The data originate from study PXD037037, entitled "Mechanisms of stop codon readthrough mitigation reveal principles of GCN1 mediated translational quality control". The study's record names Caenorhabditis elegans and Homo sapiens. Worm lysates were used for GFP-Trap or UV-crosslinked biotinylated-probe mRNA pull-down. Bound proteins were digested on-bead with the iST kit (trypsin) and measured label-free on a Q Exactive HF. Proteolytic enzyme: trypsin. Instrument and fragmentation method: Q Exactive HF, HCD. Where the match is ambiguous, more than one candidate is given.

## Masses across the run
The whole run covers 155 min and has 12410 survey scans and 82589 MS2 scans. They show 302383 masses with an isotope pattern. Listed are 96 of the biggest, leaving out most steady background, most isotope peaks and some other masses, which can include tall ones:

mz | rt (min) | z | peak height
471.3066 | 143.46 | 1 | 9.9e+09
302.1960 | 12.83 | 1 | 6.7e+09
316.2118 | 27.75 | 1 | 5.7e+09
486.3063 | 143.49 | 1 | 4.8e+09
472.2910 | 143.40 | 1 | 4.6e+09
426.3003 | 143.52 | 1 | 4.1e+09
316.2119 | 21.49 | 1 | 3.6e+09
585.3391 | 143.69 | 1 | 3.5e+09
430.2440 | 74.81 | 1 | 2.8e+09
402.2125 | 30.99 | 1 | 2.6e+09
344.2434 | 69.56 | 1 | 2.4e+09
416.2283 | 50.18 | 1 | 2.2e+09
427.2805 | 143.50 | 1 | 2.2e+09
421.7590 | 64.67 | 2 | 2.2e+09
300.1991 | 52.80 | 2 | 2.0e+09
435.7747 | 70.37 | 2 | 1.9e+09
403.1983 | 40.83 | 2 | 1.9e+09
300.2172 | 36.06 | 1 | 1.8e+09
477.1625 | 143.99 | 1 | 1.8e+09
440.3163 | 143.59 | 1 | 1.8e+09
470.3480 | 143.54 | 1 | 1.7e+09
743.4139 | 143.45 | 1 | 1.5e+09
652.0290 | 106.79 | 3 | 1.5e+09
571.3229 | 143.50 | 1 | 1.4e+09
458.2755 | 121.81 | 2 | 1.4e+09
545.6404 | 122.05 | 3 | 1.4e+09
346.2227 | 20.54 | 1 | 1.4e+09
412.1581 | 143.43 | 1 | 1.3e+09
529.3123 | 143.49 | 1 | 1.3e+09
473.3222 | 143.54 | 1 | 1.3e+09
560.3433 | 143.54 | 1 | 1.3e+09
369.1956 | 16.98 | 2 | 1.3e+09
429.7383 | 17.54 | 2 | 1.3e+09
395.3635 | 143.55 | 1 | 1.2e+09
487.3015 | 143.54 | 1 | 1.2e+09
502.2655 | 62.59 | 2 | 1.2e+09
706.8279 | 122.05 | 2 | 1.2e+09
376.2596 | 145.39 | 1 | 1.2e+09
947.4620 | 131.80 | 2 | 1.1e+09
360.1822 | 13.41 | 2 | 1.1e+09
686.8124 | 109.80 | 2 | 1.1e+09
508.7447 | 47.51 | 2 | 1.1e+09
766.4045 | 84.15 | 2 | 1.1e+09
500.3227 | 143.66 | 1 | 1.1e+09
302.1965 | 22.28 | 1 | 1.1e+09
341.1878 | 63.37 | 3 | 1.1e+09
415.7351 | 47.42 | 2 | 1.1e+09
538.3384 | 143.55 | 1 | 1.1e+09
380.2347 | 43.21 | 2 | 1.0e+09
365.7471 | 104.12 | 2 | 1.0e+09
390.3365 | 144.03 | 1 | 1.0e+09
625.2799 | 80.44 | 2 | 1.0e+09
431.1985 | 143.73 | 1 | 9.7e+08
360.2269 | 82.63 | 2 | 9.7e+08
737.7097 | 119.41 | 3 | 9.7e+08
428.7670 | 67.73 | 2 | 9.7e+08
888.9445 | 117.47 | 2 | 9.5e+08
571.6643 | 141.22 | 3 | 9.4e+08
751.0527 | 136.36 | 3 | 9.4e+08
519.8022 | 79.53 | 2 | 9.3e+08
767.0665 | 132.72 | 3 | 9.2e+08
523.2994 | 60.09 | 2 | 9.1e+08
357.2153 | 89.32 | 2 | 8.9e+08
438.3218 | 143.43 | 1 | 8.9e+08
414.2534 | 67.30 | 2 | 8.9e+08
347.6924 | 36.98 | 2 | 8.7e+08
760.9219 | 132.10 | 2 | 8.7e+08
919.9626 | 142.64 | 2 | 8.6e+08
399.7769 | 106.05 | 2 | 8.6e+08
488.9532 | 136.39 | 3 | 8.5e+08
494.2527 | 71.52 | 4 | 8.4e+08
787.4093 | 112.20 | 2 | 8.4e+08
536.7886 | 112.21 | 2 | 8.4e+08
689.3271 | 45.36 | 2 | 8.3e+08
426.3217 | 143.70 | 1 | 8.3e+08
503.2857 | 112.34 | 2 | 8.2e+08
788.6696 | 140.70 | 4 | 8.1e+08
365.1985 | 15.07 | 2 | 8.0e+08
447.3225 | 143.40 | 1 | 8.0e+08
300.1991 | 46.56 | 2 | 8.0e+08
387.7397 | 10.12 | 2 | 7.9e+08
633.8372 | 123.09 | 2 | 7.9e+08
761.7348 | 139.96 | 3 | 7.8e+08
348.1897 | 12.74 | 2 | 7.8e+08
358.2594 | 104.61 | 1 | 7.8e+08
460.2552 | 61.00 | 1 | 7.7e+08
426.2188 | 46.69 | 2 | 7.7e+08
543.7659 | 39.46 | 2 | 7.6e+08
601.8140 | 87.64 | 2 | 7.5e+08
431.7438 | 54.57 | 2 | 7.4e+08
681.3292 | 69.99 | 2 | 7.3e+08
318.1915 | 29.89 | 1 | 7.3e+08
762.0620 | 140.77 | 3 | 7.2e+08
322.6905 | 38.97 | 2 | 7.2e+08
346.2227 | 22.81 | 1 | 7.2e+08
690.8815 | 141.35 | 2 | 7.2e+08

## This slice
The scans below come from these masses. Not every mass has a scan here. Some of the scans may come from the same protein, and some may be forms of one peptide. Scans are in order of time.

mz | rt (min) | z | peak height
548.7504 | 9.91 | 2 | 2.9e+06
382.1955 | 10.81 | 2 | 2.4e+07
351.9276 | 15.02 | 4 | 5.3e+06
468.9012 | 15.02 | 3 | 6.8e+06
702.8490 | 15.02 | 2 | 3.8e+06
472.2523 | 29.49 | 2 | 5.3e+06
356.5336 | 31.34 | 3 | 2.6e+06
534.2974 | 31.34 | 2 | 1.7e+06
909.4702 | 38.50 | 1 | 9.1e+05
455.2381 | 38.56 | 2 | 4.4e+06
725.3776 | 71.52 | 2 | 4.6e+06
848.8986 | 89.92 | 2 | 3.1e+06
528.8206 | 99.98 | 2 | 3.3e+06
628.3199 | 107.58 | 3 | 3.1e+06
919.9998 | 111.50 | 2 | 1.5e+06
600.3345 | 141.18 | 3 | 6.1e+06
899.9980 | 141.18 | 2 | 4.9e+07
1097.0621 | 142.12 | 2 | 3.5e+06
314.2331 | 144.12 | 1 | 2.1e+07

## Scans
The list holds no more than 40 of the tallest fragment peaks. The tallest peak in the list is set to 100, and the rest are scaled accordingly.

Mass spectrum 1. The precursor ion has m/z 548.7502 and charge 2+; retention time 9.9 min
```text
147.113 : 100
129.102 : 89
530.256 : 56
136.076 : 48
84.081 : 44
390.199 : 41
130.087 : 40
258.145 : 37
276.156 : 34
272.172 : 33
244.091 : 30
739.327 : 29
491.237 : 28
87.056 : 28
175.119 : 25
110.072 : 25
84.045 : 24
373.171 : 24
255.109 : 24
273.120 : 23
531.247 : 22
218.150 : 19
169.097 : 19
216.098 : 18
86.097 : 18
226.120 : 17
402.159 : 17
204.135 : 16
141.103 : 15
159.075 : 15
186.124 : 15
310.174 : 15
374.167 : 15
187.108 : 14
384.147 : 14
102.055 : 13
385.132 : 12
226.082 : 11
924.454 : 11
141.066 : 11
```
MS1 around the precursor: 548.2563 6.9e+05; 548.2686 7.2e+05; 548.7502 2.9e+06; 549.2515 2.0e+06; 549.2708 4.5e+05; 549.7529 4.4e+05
Fragment annotation: 147.113 y1 | 310.174 y2 | 739.327 y6 | 129.102 y1-H2O | 130.087 y1-NH3 | 87.056 a1 | 84.045 immonium E-H2O | 84.081 immonium K-NH3 | 102.055 immonium E | 136.076 immonium Y
Candidate: NGK[+58.0055]AEDNYK
Probability: 35%
Alternatives: something unlisted, probability 65%

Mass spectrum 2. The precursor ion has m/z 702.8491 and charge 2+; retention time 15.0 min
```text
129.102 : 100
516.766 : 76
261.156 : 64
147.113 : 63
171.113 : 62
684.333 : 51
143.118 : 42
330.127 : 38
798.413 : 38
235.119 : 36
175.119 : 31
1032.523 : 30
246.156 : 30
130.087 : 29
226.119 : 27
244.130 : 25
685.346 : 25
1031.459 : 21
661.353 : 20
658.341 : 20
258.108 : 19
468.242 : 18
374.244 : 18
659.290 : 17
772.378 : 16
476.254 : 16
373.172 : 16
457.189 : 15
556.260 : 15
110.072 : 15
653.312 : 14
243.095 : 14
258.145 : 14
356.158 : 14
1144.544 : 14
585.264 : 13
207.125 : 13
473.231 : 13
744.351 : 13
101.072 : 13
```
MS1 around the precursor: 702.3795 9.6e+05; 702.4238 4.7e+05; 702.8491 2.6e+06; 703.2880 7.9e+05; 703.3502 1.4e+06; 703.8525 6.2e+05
Fragment annotation: 147.113 y1 | 261.156 y2 | 374.244 y3 | 661.353 y6 | 798.413 y7 | 468.242 y8++ | 1032.523 y9 | 516.766 y9++ | 653.312 y12++ | 171.113 b2 | 258.145 b3 | 373.172 b4 | 744.351 b7 | 1031.459 b10 | 1144.544 b11 | 129.102 y1-H2O | 130.087 y1-NH3 | 244.130 y2-NH3 | 143.118 a2 | 207.125 internal PH-CO | 235.119 internal PH | 659.290 internal PHHASE | 110.072 immonium H
Candidate: VASDPHHASEINK
Probability: 99%

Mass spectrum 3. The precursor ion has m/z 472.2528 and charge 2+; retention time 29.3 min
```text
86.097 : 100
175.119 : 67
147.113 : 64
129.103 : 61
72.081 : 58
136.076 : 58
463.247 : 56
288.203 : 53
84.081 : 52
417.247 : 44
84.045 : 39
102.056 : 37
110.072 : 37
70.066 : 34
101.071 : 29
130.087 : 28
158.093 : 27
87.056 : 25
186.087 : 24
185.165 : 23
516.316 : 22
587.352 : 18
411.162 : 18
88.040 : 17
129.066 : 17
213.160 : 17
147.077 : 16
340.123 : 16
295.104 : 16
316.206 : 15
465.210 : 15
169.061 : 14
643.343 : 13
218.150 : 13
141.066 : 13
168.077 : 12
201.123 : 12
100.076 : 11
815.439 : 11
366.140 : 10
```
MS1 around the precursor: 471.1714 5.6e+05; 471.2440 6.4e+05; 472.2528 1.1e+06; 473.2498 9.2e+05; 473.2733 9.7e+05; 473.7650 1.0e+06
Fragment annotation: 175.119 y1 | 288.203 y2 | 417.247 y3 | 516.316 y4 | 587.352 y5 | 815.439 y8 | 186.087 b2 | 168.077 b2-H2O | 169.061 b2-NH3 | 340.123 b4-NH3 | 411.162 b5-NH3 | 101.071 a1 | 158.093 a2 | 463.247 prec-H2O++ | 72.081 immonium V | 84.045 immonium E-H2O | 86.097 immonium L/I | 87.056 immonium N | 102.056 immonium E
Candidate: QGGNAVEIR
Probability: 99%

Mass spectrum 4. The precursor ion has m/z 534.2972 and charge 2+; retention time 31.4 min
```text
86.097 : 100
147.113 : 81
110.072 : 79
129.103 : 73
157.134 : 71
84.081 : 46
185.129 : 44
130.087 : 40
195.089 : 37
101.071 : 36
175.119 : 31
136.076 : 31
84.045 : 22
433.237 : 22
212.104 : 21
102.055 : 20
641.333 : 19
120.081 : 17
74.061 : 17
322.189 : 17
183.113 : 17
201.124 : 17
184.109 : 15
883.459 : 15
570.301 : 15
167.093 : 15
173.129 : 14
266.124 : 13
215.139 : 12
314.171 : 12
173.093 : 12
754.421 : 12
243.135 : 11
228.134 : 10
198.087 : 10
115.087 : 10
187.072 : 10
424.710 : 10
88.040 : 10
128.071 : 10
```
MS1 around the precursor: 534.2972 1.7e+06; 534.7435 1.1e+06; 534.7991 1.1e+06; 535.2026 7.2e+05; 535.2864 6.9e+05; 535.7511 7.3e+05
Fragment annotation: 147.113 y1 | 433.237 y4 | 570.301 y5 | 641.333 y6 | 754.421 y7 | 883.459 y8 | 185.129 b2 | 314.171 b3 | 129.103 y1-H2O | 130.087 y1-NH3 | 201.124 y2-NH3 | 157.134 a2 | 215.139 internal LE-CO | 243.135 internal LE | 322.189 internal LAH | 74.061 immonium T | 84.045 immonium E-H2O | 84.081 immonium K-NH3 | 86.097 immonium L/I | 102.055 immonium E | 110.072 immonium H
Candidate: ALELAHTNAK
Probability: 99%

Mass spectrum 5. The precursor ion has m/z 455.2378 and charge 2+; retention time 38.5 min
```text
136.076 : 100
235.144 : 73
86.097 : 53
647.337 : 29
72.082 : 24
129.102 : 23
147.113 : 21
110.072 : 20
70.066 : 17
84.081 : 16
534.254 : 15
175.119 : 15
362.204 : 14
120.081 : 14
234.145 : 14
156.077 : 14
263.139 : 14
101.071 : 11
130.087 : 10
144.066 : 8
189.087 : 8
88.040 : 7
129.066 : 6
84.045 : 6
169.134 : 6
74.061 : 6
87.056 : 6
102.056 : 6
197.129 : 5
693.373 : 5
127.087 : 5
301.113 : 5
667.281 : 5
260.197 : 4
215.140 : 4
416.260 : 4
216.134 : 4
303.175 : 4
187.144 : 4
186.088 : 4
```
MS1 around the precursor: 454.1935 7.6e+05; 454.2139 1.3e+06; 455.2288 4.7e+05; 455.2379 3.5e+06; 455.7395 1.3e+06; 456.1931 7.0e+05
Fragment annotation: 147.113 y1 | 234.145 y2 | 362.204 y3 | 647.337 y6 | 263.139 b2 | 129.102 y1-H2O | 130.087 y1-NH3 | 216.134 y2-H2O | 235.144 a2 | 72.082 immonium V | 84.045 immonium Q-NH3 | 84.081 immonium K-NH3 | 88.040 immonium D | 101.071 immonium Q | 136.076 immonium Y
Candidate: YVAVDQSK
Probability: 98%

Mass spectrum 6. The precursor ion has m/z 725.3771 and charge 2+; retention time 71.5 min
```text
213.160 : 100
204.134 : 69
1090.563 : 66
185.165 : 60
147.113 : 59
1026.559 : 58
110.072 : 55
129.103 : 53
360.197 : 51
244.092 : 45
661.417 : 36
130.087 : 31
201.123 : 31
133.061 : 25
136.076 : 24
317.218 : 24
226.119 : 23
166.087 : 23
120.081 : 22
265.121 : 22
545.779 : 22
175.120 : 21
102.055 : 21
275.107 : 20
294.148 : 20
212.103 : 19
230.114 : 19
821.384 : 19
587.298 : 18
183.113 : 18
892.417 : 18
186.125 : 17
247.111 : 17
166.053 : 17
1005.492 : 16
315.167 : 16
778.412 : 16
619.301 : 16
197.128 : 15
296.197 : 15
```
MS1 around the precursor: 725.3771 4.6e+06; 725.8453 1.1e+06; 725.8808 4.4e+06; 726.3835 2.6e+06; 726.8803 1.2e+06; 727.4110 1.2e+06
Fragment annotation: 147.113 y1 | 204.134 y2 | 317.218 y3 | 778.412 y8 | 1090.563 y11 | 545.779 y11++ | 619.301 y12++ | 213.160 b2 | 360.197 b3 | 129.103 y1-H2O | 130.087 y1-NH3 | 186.125 y2-H2O | 1026.559 y11-CH4SO | 587.298 y12-CH4SO++ | 296.197 b3-CH4SO | 185.165 a2 | 212.103 internal PN | 247.111 internal VM[+15.9949]
Candidate: IVM[+15.9949]PNTSAGM[+15.9949]VIGK
Probability: 90%

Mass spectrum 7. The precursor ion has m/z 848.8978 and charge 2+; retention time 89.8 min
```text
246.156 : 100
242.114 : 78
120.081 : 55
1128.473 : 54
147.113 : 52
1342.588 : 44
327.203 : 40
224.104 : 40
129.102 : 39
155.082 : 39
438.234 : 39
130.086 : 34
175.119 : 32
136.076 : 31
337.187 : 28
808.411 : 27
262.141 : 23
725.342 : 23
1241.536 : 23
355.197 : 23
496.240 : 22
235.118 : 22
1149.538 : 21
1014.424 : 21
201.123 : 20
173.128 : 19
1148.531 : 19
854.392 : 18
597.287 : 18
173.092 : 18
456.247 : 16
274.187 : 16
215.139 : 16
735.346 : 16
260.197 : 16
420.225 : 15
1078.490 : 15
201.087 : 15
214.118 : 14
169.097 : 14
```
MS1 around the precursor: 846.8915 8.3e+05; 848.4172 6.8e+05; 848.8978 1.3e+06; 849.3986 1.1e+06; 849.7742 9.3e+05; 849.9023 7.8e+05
Fragment annotation: 147.113 y1 | 262.141 y2 | 496.240 y4 | 597.287 y5 | 725.342 y7 | 854.392 y8 | 1014.424 y9 | 1128.473 y10 | 1241.536 y11 | 1342.588 y12 | 155.082 b2 | 242.114 b3 | 355.197 b4 | 456.247 b5 | 129.102 y1-H2O | 130.086 y1-NH3 | 224.104 b3-H2O | 337.187 b4-H2O | 438.234 b5-H2O | 214.118 a3 | 327.203 a4 | 173.092 internal AT | 173.128 internal SI-CO | 201.123 internal SI | 215.139 internal IT | 120.081 immonium F
Candidate: PGSITINC[+57.0215]EGATSFDK
Probability: 99%

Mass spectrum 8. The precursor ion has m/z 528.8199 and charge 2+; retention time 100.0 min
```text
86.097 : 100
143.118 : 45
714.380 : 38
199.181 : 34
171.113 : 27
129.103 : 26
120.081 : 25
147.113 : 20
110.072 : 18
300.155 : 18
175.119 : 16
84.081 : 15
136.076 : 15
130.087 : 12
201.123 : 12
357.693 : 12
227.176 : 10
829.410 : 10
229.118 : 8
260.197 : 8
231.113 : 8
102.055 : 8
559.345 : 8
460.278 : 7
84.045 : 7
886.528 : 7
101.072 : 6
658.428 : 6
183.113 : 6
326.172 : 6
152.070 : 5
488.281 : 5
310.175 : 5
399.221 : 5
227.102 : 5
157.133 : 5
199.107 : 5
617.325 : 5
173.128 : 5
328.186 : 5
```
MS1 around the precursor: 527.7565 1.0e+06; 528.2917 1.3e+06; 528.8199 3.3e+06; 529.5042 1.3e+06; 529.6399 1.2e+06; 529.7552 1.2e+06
Fragment annotation: 147.113 y1 | 260.197 y2 | 460.278 y4 | 559.345 y5 | 886.528 y8 | 171.113 b2 | 300.155 b3 | 399.221 b4 | 129.103 y1-H2O | 130.087 y1-NH3 | 143.118 a2 | 201.123 internal VE-CO | 229.118 internal VE | 310.175 internal VEV-H2O | 328.186 internal VEV | 84.045 immonium E-H2O | 84.081 immonium K-NH3 | 86.097 immonium L/I | 102.055 immonium E
Candidate: AVEVVVAELK
Probability: 99%

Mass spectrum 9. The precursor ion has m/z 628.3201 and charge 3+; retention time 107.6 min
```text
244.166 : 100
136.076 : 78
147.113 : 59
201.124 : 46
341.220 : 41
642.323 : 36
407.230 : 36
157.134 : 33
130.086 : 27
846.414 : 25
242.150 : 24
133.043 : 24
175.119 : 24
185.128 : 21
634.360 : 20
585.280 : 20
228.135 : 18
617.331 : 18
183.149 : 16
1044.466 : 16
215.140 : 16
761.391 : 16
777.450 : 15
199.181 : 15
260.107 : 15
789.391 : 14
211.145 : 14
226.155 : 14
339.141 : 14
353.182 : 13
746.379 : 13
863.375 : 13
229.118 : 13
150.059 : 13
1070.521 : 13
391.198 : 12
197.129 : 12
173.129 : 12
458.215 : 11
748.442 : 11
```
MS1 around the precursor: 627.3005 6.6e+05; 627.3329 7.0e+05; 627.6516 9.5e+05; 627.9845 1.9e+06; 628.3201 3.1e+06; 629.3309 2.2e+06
Fragment annotation: 147.113 y1 | 244.166 y2 | 407.230 y3 | 634.360 y5 | 229.118 b2 | 642.323 b5 | 789.391 b6 | 846.414 b7 | 130.086 y1-NH3 | 226.155 y2-H2O | 617.331 y5-NH3 | 201.124 a2 | 761.391 a6 | 228.135 internal QV | 242.150 internal QI | 341.220 internal IQV | 391.198 internal QVY | 133.043 immonium C(cam) | 136.076 immonium Y
Candidate: DIREQFGC[+57.0215]QIQVYPK with an M+2 precursor
Probability: 99%

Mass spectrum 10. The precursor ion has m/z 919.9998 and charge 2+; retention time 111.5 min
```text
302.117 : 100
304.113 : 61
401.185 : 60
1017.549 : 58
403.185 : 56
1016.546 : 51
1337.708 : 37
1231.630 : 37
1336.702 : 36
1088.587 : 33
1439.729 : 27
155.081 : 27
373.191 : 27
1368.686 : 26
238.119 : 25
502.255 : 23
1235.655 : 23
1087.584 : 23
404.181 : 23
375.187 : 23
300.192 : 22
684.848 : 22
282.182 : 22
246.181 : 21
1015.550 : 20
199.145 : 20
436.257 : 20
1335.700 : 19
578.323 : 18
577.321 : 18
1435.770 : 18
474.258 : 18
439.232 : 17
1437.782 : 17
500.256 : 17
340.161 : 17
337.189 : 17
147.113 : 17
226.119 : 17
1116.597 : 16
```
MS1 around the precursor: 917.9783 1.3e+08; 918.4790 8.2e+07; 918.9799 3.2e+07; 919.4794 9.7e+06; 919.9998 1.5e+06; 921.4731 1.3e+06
Fragment annotation: 1116.597 y11 | 1231.630 y12 | 1368.686 y13 | 684.848 y13++ | 1439.729 y14 | 199.145 b2 | 300.192 b3 | 282.182 b3-H2O
Candidate: VVTVAHDEASALLQAASR with an M+1 precursor
Probability: 90%

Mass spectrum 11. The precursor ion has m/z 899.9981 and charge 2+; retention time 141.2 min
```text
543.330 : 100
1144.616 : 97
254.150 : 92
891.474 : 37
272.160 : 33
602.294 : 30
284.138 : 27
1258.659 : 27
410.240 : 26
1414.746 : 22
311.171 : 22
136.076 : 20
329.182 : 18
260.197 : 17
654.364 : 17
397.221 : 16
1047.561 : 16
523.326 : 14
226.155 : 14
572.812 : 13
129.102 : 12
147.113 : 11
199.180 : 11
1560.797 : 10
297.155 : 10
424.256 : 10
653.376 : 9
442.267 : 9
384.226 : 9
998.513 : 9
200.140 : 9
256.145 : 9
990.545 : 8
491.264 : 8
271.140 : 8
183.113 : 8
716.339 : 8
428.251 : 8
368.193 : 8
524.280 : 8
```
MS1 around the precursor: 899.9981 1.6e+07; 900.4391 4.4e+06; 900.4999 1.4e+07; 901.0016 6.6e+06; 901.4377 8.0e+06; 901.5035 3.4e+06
Fragment annotation: 147.113 y1 | 260.197 y2 | 543.330 y4 | 891.474 y7 | 990.545 y8 | 1047.561 y9 | 524.280 y9++ | 1144.616 y10 | 572.812 y10++ | 1258.659 y11 | 1414.746 y13 | 272.160 b3 | 442.267 b5 | 129.102 y1-H2O | 654.364 y5-NH3 | 254.150 b3-H2O | 424.256 b5-H2O | 523.326 b6-H2O | 256.145 internal PW-CO | 271.140 internal GVN | 284.138 internal PW | 311.171 internal VNP | 368.193 internal GVNP | 384.226 internal IGVN | 397.221 internal PWL | 602.294 internal PGVGYQ | 136.076 immonium Y
Candidate: GTIIGVNPGVGYQPWLK
Probability: 99%

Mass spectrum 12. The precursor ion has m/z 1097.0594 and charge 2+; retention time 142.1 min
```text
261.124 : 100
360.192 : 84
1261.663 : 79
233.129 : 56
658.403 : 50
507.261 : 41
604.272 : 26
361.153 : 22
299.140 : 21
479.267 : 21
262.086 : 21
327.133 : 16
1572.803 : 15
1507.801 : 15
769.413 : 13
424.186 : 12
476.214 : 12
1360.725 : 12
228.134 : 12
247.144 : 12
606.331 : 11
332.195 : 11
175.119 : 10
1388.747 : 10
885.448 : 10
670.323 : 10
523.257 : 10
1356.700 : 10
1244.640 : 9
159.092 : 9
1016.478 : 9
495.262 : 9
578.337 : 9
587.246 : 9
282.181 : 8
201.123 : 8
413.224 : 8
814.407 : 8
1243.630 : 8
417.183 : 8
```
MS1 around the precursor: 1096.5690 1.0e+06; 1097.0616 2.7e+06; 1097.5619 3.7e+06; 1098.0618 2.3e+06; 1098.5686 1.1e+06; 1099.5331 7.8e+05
Fragment annotation: 658.403 y6 | 1261.663 y11 | 1360.725 y12 | 1507.801 y13 | 327.133 b2 | 424.186 b3 | 587.246 b4 | 360.192 y3-NH3 | 1243.630 y11-H2O | 1244.640 y11-NH3 | 299.140 a2 | 282.181 internal PIA | 413.224 internal PIAM | 476.214 internal PSYQ | 507.261 internal PYVF | 523.257 internal YPYV | 604.272 internal PSYQQ | 606.331 internal PYVFV
Candidate: YYPYVFVPSYQQPIAMVK
Probability: 90%

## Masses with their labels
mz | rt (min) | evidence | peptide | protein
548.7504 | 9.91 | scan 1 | NGK[+58.0055]AEDNYK (only a guess) | -
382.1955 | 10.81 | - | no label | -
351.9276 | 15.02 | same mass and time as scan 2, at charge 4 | VASDPHHASEINK | nova-1
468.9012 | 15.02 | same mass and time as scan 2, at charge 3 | VASDPHHASEINK | nova-1
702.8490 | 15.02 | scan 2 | VASDPHHASEINK | nova-1
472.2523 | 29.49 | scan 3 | QGGNAVEIR | hsp-60
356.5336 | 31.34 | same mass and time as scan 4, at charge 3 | ALELAHTNAK | HotDog ACOT-type domain-containing protein (O16725)
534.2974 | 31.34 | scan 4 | ALELAHTNAK | HotDog ACOT-type domain-containing protein (O16725)
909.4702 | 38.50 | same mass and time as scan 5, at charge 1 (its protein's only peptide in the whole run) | YVAVDQSK | RES domain-containing protein (A0A3P6MY63) (rests on one peptide)
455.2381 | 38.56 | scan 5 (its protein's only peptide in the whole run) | YVAVDQSK | RES domain-containing protein (A0A3P6MY63) (rests on one peptide)
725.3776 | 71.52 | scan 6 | IVM[+15.9949]PNTSAGM[+15.9949]VIGK | nova-1
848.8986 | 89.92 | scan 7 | PGSITINC[+57.0215]EGATSFDK | nkb-3
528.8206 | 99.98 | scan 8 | AVEVVVAELK | hsp-60
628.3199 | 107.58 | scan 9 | DIREQFGC[+57.0215]QIQVYPK with an M+2 precursor | nova-1
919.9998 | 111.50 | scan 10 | VVTVAHDEASALLQAASR with an M+1 precursor | nova-1
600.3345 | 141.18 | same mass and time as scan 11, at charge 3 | GTIIGVNPGVGYQPWLK | nkb-3 (or a close relative)
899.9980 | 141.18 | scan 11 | GTIIGVNPGVGYQPWLK | nkb-3 (or a close relative)
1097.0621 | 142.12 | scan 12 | YYPYVFVPSYQQPIAMVK | nkb-3
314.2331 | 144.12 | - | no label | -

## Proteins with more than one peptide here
- Scans 2, 6, 9 and 10: 4 peptides of K Homology domain-containing protein (nova-1, A0A4V0ILI5). These scans cover residues 142-155, 162-176, 189-206 and 211-223 of its 417 residues.
- Scans 3 and 8: 2 peptides of Chaperonin homolog Hsp-60, mitochondrial (hsp-60, P50140). These scans cover residues 124-132 and 138-147 of its 568 residues.
- Scans 7, 11 and 12: 3 peptides of Probable sodium/potassium-transporting ATPase subunit beta-3 (nkb-3, Q9XUY5). These scans cover residues 86-102, 218-233 and 251-268 of its 317 residues. 1 of the peptides could also come from a close relative.